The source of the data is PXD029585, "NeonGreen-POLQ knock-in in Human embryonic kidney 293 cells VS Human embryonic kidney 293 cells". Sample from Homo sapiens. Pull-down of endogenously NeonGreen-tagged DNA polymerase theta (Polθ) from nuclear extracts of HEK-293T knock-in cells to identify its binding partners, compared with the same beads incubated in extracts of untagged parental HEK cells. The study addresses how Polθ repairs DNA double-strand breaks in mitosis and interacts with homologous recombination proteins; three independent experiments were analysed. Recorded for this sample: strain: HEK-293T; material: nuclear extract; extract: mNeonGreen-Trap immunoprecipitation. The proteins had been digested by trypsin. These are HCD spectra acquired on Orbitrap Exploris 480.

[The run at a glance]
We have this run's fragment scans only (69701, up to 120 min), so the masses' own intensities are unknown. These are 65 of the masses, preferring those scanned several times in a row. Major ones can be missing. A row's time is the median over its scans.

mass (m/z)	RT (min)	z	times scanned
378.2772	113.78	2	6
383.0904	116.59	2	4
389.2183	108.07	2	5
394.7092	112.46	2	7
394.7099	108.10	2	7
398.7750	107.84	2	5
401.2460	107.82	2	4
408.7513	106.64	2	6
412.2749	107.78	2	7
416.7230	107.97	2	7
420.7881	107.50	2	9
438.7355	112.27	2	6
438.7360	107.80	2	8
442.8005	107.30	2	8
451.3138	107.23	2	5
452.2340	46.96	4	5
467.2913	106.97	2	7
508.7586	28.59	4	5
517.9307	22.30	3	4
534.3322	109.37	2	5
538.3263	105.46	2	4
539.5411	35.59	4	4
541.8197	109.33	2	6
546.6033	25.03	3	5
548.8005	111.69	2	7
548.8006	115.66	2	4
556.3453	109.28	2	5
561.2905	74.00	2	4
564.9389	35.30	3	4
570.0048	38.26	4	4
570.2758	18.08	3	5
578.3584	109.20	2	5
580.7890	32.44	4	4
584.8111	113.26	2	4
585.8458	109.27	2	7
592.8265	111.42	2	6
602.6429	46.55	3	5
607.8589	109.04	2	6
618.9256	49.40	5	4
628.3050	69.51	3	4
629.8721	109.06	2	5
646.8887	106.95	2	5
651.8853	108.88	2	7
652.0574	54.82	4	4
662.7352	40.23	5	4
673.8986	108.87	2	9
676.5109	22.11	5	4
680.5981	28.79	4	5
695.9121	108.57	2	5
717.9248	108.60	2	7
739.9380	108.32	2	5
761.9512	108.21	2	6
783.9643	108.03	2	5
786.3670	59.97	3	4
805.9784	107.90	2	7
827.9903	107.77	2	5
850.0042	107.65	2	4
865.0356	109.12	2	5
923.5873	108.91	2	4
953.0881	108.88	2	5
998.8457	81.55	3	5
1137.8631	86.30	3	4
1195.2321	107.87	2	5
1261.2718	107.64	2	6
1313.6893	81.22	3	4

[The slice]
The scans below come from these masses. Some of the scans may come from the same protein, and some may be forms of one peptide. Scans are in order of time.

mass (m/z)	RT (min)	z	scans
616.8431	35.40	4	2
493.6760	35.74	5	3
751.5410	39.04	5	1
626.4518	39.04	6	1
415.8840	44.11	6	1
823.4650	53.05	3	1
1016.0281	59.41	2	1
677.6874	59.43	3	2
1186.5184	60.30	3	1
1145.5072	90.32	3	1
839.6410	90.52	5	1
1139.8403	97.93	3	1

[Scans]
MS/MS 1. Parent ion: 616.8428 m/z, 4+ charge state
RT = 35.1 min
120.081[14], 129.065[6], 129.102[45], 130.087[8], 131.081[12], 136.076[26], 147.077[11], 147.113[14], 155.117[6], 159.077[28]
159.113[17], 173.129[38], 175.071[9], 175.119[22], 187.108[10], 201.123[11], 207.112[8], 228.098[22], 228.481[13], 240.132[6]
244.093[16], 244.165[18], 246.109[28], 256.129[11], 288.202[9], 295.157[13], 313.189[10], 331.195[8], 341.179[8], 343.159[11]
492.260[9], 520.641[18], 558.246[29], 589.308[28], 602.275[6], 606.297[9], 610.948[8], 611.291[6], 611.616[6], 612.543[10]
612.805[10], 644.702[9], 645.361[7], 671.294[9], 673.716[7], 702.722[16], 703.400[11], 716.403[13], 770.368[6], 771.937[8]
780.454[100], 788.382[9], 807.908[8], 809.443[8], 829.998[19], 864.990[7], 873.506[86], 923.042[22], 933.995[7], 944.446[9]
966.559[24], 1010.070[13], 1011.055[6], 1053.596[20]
What each peak is: 147.113 (y1), 331.195 (y3), 780.454 (y14^2), 520.641 (y14^3), 829.998 (y15^2), 873.506 (y16^2), 923.042 (y17^2), 966.559 (y18^2), 644.702 (y18^3), 1010.070 (y19^2), 673.716 (y19^3), 1053.596 (y20^2), 702.722 (y20^3), 159.077 (b2), 246.109 (b3), 129.102 (y1-H2O), 130.087 (y1-NH3), 313.189 (y3-H2O), 771.937 (y14-NH3^2), 864.990 (y16-NH3^2), 228.098 (b3-H2O), 341.179 (b4-H2O), 602.275 (b7-H2O), 788.382 (b9-H2O), 131.081 (a2), 147.077 (SS-CO internal), 159.113 (SV-CO internal), 173.129 (SI-CO internal), 175.071 (SS internal), 187.108 (SV internal), 201.123 (SI internal)
Candidate: TGSISSSVSVPAKPERRPSLPPSK (probable, 90%)
Source protein: Zinc finger CCCH domain-containing protein 14 (ZC3H14, Q6PJT7)

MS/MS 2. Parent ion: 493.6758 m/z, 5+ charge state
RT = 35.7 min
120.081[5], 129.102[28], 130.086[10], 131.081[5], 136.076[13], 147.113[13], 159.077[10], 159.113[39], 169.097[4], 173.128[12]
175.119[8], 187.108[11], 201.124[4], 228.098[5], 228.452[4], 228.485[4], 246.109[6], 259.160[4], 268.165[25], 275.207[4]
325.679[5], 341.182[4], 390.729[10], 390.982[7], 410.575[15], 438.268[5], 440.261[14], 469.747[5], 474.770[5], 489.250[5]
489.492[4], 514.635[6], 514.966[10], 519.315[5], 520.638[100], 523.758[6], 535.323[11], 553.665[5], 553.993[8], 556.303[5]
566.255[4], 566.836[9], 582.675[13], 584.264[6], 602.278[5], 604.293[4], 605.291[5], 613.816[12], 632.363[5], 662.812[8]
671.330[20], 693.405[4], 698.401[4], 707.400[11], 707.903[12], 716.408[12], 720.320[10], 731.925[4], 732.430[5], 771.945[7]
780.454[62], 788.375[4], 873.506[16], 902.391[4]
The same neutral mass as scan 1, in a different charge state. Recurring here: scan 1's b2, b3, y1, y14^2, y14^3 and y16^2.
What each peak is: 147.113 (y1), 519.315 (y9^2), 632.363 (y11^2), 731.925 (y13^2), 780.454 (y14^2), 520.638 (y14^3), 553.665 (y15^3), 873.506 (y16^2), 582.675 (y16^3), 159.077 (b2), 246.109 (b3), 129.102 (y1-H2O), 130.086 (y1-NH3), 707.400 (y7-H2O), 771.945 (y14-NH3^2), 228.098 (b3-H2O), 341.182 (b4-H2O), 602.278 (b7-H2O), 788.375 (b9-H2O), 131.081 (a2), 159.113 (SV-CO internal), 169.097 (PA internal), 173.128 (SI-CO internal), 187.108 (SV internal), 201.124 (SI internal), 268.165 (VPA internal), 732.430 (y13^2 13C)
Candidate: TGSISSSVSVPAKPERRPSLPPSK (probable, 90%)
Source protein: Zinc finger CCCH domain-containing protein 14 (ZC3H14, Q6PJT7)

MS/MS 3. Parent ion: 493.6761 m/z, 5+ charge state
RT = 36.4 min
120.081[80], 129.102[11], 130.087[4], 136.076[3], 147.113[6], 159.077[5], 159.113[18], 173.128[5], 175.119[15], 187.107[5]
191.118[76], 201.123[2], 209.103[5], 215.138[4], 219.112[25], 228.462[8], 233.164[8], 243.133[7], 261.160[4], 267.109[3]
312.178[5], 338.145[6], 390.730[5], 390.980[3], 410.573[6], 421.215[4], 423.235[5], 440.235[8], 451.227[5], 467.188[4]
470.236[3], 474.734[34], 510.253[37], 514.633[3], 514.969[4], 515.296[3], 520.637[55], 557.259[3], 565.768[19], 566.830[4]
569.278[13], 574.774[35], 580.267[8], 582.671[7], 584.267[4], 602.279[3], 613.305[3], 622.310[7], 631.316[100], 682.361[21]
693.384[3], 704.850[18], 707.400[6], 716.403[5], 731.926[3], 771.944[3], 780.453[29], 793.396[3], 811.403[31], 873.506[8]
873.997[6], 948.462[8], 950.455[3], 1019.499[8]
The same precursor as scan 2. The peaks in common include that scan's b2, y1, y13^2, y14^2, y14^3, y16^2 and y16^3.
What each peak is: 147.113 (y1), 731.926 (y13^2), 780.453 (y14^2), 520.637 (y14^3), 873.506 (y16^2), 582.671 (y16^3), 159.077 (b2), 129.102 (y1-H2O), 130.087 (y1-NH3), 707.400 (y7-H2O), 771.944 (y14-NH3^2), 602.279 (b7-H2O)
Candidate: TGSISSSVSVPAKPERRPSLPPSK (possible, 60%); anything else (possible, 40%)
Source protein: Zinc finger CCCH domain-containing protein 14 (ZC3H14, Q6PJT7), if the peptide is right
Probable co-eluting peptide: AFLEAHELEQHR [z=3] - 175.119 (y1), 219.112 (b2), 312.178 (y2), 440.235 (y3), 569.278 (y4), 682.361 (y5), 811.403 (y6), 948.462 (y7), 1019.499 (y8)

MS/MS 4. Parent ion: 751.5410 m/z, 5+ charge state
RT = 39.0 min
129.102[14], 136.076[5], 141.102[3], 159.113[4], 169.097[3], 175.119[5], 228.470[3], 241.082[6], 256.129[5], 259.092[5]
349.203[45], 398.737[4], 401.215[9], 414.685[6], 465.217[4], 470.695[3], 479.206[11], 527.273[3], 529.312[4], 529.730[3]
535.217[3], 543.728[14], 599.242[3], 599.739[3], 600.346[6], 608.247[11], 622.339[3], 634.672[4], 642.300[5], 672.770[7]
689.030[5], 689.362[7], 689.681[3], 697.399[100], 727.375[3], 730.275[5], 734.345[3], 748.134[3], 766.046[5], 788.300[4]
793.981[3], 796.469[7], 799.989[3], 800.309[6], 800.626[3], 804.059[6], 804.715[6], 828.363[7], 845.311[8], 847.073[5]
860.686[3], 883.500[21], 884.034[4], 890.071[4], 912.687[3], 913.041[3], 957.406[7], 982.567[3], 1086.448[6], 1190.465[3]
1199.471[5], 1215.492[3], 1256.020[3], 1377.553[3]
What each peak is: 175.119 (y1), 401.215 (y3), 529.312 (y4), 600.346 (y5), 697.399 (y6), 349.203 (y6^2), 796.469 (y7), 398.737 (y7^2), 883.500 (y8), 982.567 (y9), 622.339 (y12^2), 634.672 (y19^3), 689.030 (y20^3), 727.375 (y21^3), 804.059 (y23^3), 847.073 (y24^3), 527.273 (b4), 642.300 (b5), 828.363 (b7), 414.685 (b7^2), 957.406 (b8), 479.206 (b8^2), 1086.448 (b9), 543.728 (b9^2), 1215.492 (b10), 608.247 (b10^2), 672.770 (b11^2), 845.311 (b14^2), 1199.471 (b21^2), 799.989 (b21^3), 1256.020 (b22^2), 470.695 (b8-NH3^2), 535.217 (b9-NH3^2), 599.242 (b10-H2O^2), 599.739 (b10-NH3^2), 1190.465 (b21-H2O^2), 1377.553 (b25-H2O^2), 748.134 (precursor-NH3^5), 141.102 (PA-CO internal), 169.097 (PA internal), 241.082 (EE-H2O internal), 259.092 (EE internal), 136.076 (imm Y), 689.362 (y20^3 13C)
Candidate: KFNHDGEEEEEDDDYGSRTGSISSSVSVPAKPER (confident, 99%)
Source protein: Zinc finger CCCH domain-containing protein 14 (ZC3H14, Q6PJT7)

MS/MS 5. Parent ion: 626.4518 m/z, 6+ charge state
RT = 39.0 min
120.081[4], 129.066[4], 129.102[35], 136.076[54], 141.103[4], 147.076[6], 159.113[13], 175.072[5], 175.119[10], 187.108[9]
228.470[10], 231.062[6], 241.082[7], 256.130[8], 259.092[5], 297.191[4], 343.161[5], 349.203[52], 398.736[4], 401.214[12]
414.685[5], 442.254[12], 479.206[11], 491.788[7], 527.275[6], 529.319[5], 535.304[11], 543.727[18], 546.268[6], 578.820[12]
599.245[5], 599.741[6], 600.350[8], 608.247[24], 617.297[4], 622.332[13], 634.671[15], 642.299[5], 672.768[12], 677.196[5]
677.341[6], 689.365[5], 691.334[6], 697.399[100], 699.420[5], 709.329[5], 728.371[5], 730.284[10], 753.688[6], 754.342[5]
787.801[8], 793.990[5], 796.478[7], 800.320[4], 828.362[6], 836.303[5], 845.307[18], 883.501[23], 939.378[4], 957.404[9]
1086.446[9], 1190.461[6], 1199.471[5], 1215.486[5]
Same neutral mass as scan 4, in a different charge state and at about the same time. Recurring here: that scan's y3, y5, y6, y6^2, y7^2, y8, y12^2 and y19^3.
What each peak is: 175.119 (y1), 401.214 (y3), 600.350 (y5), 697.399 (y6), 349.203 (y6^2), 398.736 (y7^2), 883.501 (y8), 442.254 (y8^2), 491.788 (y9^2), 535.304 (y10^2), 578.820 (y11^2), 622.332 (y12^2), 634.671 (y19^3), 527.275 (b4), 642.299 (b5), 828.362 (b7), 414.685 (b7^2), 957.404 (b8), 479.206 (b8^2), 1086.446 (b9), 543.727 (b9^2), 1215.486 (b10), 608.247 (b10^2), 672.768 (b11^2), 730.284 (b12^2), 787.801 (b13^2), 845.307 (b14^2), 1199.471 (b21^2), 599.245 (b10-H2O^2), 599.741 (b10-NH3^2), 836.303 (b14-H2O^2), 1190.461 (b21-H2O^2), 147.076 (SS-CO internal), 159.113 (SV-CO internal), 175.072 (SS internal), 187.108 (SV internal), 231.062 (DD internal), 241.082 (EE-H2O internal), 259.092 (EE internal), 297.191 (PAK internal), 120.081 (imm F), 136.076 (imm Y)
Candidate: KFNHDGEEEEEDDDYGSRTGSISSSVSVPAKPER (confident, 99%)
Source protein: Zinc finger CCCH domain-containing protein 14 (ZC3H14, Q6PJT7)

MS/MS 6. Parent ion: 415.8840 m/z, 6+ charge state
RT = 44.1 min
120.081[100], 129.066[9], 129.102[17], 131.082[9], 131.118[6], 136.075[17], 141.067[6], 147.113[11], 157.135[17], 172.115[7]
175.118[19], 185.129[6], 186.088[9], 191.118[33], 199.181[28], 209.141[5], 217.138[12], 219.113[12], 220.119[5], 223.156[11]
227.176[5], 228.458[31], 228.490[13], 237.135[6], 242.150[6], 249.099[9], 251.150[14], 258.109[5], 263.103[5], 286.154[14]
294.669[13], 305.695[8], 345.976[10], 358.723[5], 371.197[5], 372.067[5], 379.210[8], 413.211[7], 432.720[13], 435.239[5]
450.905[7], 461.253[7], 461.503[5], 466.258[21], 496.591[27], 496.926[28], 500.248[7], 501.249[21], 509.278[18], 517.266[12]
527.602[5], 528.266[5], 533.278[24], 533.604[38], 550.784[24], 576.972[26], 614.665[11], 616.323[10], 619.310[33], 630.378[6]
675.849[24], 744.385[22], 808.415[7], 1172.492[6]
What each peak is: 175.118 (y1), 435.239 (y3), 432.720 (y7^2), 501.249 (y8^2), 550.784 (y9^2), 619.310 (y10^2), 413.211 (y10^3), 675.849 (y11^2), 450.905 (y11^3), 744.385 (y12^2), 496.591 (y12^3), 808.415 (y13^2), 576.972 (y14^3), 614.665 (y15^3), 219.113 (b2), 191.118 (a2), 157.135 (AL-CO internal), 185.129 (AL internal), 186.088 (GQ internal), 199.181 (LL-CO internal), 209.141 (HV-CO internal), 223.156 (HL-CO internal), 227.176 (LL internal), 237.135 (HV internal), 242.150 (LQ internal), 251.150 (HL internal), 379.210 (LQH internal), 120.081 (imm F), 136.075 (imm Y), 496.926 (y12^3 13C)
Candidate: AFGQSSALLQHLHVHSGERPYR (confident, 99%)
Source protein: Zinc finger protein 358 (ZNF358, Q9NW07)

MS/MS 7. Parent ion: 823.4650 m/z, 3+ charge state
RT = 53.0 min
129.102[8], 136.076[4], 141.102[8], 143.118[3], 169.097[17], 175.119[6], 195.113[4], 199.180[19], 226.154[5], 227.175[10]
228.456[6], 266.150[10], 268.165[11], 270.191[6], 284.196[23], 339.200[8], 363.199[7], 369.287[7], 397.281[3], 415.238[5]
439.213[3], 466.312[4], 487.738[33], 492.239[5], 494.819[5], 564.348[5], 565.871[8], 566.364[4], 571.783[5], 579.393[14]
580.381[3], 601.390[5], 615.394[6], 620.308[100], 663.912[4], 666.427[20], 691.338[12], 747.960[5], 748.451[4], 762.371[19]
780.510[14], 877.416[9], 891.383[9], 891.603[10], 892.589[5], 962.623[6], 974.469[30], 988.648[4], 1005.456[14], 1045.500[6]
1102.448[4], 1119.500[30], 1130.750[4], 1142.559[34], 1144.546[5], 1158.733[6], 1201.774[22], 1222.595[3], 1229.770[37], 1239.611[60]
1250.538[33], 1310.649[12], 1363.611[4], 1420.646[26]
What each peak is: 175.119 (y1), 877.416 (y8), 439.213 (y8^2), 974.469 (y9), 487.738 (y9^2), 1045.500 (y10), 1142.559 (y11), 571.783 (y11^2), 1239.611 (y12), 620.308 (y12^2), 1310.649 (y13), 270.191 (b2), 466.312 (b4), 579.393 (b5), 666.427 (b6), 494.819 (b9^2), 1158.733 (b11), 1229.770 (b12), 615.394 (b12^2), 663.912 (b13^2), 747.960 (b15^2), 1222.595 (y12-NH3), 1201.774 (a12), 141.102 (PA-CO internal), 169.097 (PA internal), 195.113 (PP internal), 226.154 (PK internal), 266.150 (APP internal), 268.165 (PAV internal), 339.200 (PAVA internal), 564.348 (PKPAVA internal)
Candidate: RIPVLSPKPAVAPPAPPSSSQLCR (confident, 99%)
Source protein: Zinc finger CCCH domain-containing protein 14 (ZC3H14, Q6PJT7)
Probable co-eluting peptide: LIGLMNNEAAQESTR [z=2] - 227.175 (b2), 284.196 (b3), 363.199 (y3), 397.281 (b4), 492.239 (y4), 691.338 (y6), 762.371 (y7), 1005.456 (y9), 1119.500 (y10), 1250.538 (y11), 1420.646 (y13)

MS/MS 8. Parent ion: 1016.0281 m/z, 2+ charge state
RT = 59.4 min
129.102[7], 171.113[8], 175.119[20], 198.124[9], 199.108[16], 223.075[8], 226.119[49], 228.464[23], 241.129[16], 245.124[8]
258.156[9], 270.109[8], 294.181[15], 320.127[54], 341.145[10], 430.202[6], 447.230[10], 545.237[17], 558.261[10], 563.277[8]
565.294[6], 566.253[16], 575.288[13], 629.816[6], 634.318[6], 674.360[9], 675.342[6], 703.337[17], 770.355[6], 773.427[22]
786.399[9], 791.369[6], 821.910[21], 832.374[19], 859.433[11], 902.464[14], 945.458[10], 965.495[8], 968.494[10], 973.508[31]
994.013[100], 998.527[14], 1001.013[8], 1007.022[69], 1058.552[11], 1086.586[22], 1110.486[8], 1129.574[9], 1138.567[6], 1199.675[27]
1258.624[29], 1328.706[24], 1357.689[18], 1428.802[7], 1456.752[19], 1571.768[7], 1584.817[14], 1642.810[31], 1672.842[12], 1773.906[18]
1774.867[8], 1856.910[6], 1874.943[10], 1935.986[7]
What each peak is: 175.119 (y1), 447.230 (y4), 575.288 (y5), 674.360 (y6), 773.427 (y7), 902.464 (y8), 973.508 (y9), 1086.586 (y10), 1199.675 (y11), 1328.706 (y12), 1672.842 (y15), 1773.906 (y16), 965.495 (y17^2), 258.156 (b2), 703.337 (b6), 832.374 (b7), 945.458 (b8), 1058.552 (b9), 1129.574 (b10), 565.294 (b10^2), 1258.624 (b11), 629.816 (b11^2), 1357.689 (b12), 1456.752 (b13), 1584.817 (b14), 1856.910 (b17), 245.124 (y2-NH3), 430.202 (y4-NH3), 558.261 (y5-NH3), 241.129 (b2-NH3), 675.342 (a6), 1007.022 (precursor-H2O^2)
Candidate: TRTSQEELLAEVVQGQSR (confident, 99%)
Source protein: Zinc finger CCCH domain-containing protein 14 (ZC3H14, Q6PJT7)
Probable co-eluting peptide: TPAQLAGHMQTHLGGAAPPVPGDAPQPQPTC [z=3] - 199.108 (b2), 223.075 (y2), 320.127 (y3), 545.237 (y5), 1110.486 (y11), 1571.768 (b16), 1642.810 (b17), 1935.986 (b20)

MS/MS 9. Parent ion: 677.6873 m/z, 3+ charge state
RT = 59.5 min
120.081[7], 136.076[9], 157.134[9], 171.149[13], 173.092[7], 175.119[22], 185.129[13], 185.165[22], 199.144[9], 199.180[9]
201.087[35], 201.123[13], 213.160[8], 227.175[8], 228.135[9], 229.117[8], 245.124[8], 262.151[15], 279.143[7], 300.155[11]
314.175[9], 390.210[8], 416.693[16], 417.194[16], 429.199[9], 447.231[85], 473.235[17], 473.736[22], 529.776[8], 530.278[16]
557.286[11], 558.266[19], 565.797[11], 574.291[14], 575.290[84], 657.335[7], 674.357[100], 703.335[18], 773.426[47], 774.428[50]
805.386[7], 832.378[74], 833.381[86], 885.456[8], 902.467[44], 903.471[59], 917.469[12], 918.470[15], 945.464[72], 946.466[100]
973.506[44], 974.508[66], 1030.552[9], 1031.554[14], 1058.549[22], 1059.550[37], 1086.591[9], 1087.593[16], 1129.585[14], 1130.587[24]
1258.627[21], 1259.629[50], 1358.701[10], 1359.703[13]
The same neutral mass as scan 8, at another charge and at about the same time. Recurring here: that scan's y1, y4, y5, y6, y7, y8, y9 and y10.
What each peak is: 175.119 (y1), 262.151 (y2), 390.210 (y3), 447.231 (y4), 575.290 (y5), 674.357 (y6), 773.426 (y7), 902.467 (y8), 973.506 (y9), 1086.591 (y10), 574.291 (b5), 703.335 (b6), 832.378 (b7), 416.693 (b7^2), 945.464 (b8), 473.235 (b8^2), 1058.549 (b9), 529.776 (b9^2), 1129.585 (b10), 1258.627 (b11), 885.456 (b16^2), 245.124 (y2-NH3), 558.266 (y5-NH3), 657.335 (y6-NH3), 917.469 (a8), 1030.552 (a9), 157.134 (LA-CO internal), 171.149 (VV-CO internal), 173.092 (AE-CO internal), 185.129 (LA internal), 199.144 (VV internal), 199.180 (LL-CO internal), 201.087 (AE internal), 201.123 (EV-CO internal), 227.175 (LL internal), 228.135 (VQ internal), 229.117 (EV internal), 300.155 (AEV internal), 417.194 (b7^2 13C)
Candidate: TRTSQEELLAEVVQGQSR (confident, 99%)
Source protein: Zinc finger CCCH domain-containing protein 14 (ZC3H14, Q6PJT7)

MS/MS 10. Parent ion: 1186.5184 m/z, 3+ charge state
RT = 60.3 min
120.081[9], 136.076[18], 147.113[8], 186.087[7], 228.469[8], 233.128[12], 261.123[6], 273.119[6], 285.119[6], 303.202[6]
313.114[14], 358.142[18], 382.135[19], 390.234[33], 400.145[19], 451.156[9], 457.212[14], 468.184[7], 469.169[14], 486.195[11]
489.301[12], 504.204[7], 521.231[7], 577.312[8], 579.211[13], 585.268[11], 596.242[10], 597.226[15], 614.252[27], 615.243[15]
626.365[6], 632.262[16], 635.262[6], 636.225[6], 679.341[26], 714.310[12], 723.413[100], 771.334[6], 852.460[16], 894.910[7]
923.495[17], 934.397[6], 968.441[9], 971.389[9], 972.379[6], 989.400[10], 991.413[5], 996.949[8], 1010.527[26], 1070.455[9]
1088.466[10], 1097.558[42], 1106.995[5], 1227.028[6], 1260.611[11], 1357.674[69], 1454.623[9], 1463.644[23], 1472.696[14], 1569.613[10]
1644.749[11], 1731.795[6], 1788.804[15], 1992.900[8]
What each peak is: 147.113 (y1), 303.202 (y3), 390.234 (y4), 489.301 (y5), 626.365 (y6), 723.413 (y7), 852.460 (y8), 923.495 (y9), 1010.527 (y10), 1097.558 (y11), 1260.611 (y12), 1357.674 (y13), 679.341 (y13^2), 1472.696 (y14), 1644.749 (y16), 1731.795 (y17), 1788.804 (y18), 894.910 (y18^2), 968.441 (y19^2), 1992.900 (y20), 996.949 (y20^2), 1106.995 (y22^2), 1463.644 (y28^2), 186.087 (b2), 273.119 (b3), 504.204 (b6), 632.262 (b7), 989.400 (b10), 1088.466 (b11), 1227.028 (y24-NH3^2), 313.114 (b4-NH3), 400.145 (b5-NH3), 486.195 (b6-H2O), 614.252 (b7-H2O), 971.389 (b10-H2O), 972.379 (b10-NH3), 1070.455 (b11-H2O), 233.128 (PY-CO internal), 261.123 (PY internal), 358.142 (PME internal), 457.212 (PMEV internal), 577.312 (PHVSGV internal), 585.268 (PMEVQ internal), 635.262 (PYSSAE internal), 714.310 (PMEVQE internal), 120.081 (imm F), 136.076 (imm Y)
Candidate: QGSGSSQPMEVQEGYGFGSGDDPYSSAEPHVSGVK (confident, 99%)
Source protein: Transcription intermediary factor 1-beta (TRIM28, Q13263)

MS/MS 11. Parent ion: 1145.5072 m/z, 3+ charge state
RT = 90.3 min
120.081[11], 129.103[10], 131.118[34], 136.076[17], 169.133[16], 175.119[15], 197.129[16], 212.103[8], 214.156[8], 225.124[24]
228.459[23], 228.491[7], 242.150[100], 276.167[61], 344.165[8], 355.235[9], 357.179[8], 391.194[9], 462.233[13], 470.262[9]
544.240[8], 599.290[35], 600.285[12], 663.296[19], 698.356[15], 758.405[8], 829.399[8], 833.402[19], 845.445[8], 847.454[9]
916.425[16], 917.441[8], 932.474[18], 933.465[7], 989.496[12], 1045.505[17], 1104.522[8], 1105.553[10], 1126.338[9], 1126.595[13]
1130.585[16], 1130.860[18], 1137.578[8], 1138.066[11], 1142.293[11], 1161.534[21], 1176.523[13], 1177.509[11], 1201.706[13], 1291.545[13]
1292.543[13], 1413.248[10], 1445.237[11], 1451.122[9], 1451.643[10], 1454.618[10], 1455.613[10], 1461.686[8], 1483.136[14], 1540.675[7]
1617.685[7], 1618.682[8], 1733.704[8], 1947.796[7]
What each peak is: 175.119 (y1), 276.167 (y2), 391.194 (y3), 462.233 (y4), 599.290 (y5), 698.356 (y6), 829.399 (y7), 916.425 (y8), 1176.523 (y10), 1291.545 (y11), 1454.618 (y12), 1617.685 (y13), 1947.796 (y16), 242.150 (b2), 355.235 (b3), 470.262 (b4), 225.124 (b2-NH3), 214.156 (a2), 169.133 (PV-CO internal), 197.129 (PV internal), 344.165 (PVM[Oxidation] internal), 357.179 (QID internal), 136.076 (imm Y), 1292.543 (y11 13C), 1455.613 (y12 13C), 1618.682 (y13 13C)
Candidate: LQIDPVM[Oxidation]AETLQMSQDYYDMESMVHADTR as its M+1 isotope (possible, 55%); LQIDPVMAETLQM[Oxidation]SQDYYDMESMVHADTR as its M+1 isotope (possible, 40%)
Source protein: Zinc finger CCCH domain-containing protein 14 (ZC3H14, Q6PJT7)

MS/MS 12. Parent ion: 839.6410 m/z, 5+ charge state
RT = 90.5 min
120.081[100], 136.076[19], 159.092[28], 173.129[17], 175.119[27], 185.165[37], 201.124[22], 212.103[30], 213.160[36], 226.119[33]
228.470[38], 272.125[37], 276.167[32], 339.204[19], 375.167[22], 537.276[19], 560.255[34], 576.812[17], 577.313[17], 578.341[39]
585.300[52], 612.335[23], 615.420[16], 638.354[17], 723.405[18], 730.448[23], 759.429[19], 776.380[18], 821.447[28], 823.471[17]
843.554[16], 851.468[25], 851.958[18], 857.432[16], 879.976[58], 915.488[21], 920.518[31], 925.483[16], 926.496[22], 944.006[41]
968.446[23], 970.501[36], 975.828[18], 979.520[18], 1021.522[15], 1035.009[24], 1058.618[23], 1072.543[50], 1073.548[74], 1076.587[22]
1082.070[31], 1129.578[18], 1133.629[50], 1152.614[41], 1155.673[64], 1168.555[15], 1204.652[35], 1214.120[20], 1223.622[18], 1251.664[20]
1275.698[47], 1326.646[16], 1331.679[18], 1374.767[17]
What each peak is: 175.119 (y1), 615.420 (y5), 730.448 (y6), 1058.618 (y10), 1155.673 (y11), 578.341 (y11^2), 213.160 (b2), 1129.578 (b20^2), 1223.622 (b22^2), 915.488 (y17-NH3^2), 1331.679 (b24-H2O^2), 185.165 (a2), 212.103 (PGG internal), 120.081 (imm F)
Candidate: VLLALFCHEPCRPLHQLATDSTFSLDQPGGTLDLTLIR as its M+3 isotope (possible, 55%); anything else (possible, 45%)
Source protein: Transcription intermediary factor 1-beta (TRIM28, Q13263), if the peptide is right

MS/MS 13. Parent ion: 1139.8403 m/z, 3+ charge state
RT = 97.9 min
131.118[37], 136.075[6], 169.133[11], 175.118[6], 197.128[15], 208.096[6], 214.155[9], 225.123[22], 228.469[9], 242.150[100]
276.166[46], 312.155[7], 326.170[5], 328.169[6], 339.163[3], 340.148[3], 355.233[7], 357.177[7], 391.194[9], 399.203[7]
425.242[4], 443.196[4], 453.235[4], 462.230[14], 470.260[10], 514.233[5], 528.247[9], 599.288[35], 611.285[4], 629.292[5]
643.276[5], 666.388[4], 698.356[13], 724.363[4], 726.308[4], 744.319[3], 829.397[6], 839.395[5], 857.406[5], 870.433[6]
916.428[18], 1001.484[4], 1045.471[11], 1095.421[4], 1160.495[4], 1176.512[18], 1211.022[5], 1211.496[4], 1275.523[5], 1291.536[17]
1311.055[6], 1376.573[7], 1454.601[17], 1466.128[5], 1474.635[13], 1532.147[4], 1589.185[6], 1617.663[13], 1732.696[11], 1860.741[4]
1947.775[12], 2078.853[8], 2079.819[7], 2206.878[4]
What each peak is: 175.118 (y1), 276.166 (y2), 391.194 (y3), 462.230 (y4), 599.288 (y5), 698.356 (y6), 829.397 (y7), 916.428 (y8), 1045.471 (y9), 1176.512 (y10), 1291.536 (y11), 1454.601 (y12), 1617.663 (y13), 1732.696 (y14), 1860.741 (y15), 1947.775 (y16), 2206.878 (y18), 1160.495 (y19^2), 1275.523 (y21^2), 1311.055 (y22^2), 1376.573 (y23^2), 1474.635 (y25^2), 1532.147 (y26^2), 242.150 (b2), 355.233 (b3), 470.260 (b4), 514.233 (y9-H2O^2), 1095.421 (y18-NH3^2), 1466.128 (y25-NH3^2), 225.123 (b2-NH3), 453.235 (b4-NH3), 214.155 (a2), 169.133 (PV-CO internal), 197.128 (PV internal), 312.155 (DPV internal), 326.170 (IDP internal), 328.169 (PVM internal), 357.177 (QID internal), 399.203 (PVMA internal), 425.242 (IDPV internal), 443.196 (DPVM internal), 528.247 (PVMAE internal), 629.292 (PVMAET internal), 136.075 (imm Y)
Candidate: LQIDPVMAETLQMSQDYYDMESMVHADTR (confident, 99%)
Source protein: Zinc finger CCCH domain-containing protein 14 (ZC3H14, Q6PJT7)

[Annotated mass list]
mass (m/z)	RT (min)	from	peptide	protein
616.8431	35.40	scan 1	TGSISSSVSVPAKPERRPSLPPSK	ZC3H14
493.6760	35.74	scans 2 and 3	TGSISSSVSVPAKPERRPSLPPSK	ZC3H14
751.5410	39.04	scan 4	KFNHDGEEEEEDDDYGSRTGSISSSVSVPAKPER	ZC3H14
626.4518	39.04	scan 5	KFNHDGEEEEEDDDYGSRTGSISSSVSVPAKPER	ZC3H14
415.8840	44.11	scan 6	AFGQSSALLQHLHVHSGERPYR	ZNF358
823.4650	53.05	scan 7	RIPVLSPKPAVAPPAPPSSSQLCR	ZC3H14
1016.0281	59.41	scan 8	TRTSQEELLAEVVQGQSR	ZC3H14
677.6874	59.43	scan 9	TRTSQEELLAEVVQGQSR	ZC3H14
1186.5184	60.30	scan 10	QGSGSSQPMEVQEGYGFGSGDDPYSSAEPHVSGVK	TRIM28
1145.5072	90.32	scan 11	LQIDPVM[Oxidation]AETLQMSQDYYDMESMVHADTR as its M+1 isotope (site uncertain)	ZC3H14
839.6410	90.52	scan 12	VLLALFCHEPCRPLHQLATDSTFSLDQPGGTLDLTLIR as its M+3 isotope (uncertain)	TRIM28, if the peptide is right
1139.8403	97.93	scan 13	LQIDPVMAETLQMSQDYYDMESMVHADTR	ZC3H14

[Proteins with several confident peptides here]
- Scans 1, 2, 4, 5, 7, 8, 9, 11 and 13: 5 peptides of Zinc finger CCCH domain-containing protein 14 (ZC3H14, Q6PJT7). These scans cover residues 307-348, 387-404, 437-465 and 660-683 of its 736 residues. Scan 3 may belong here too.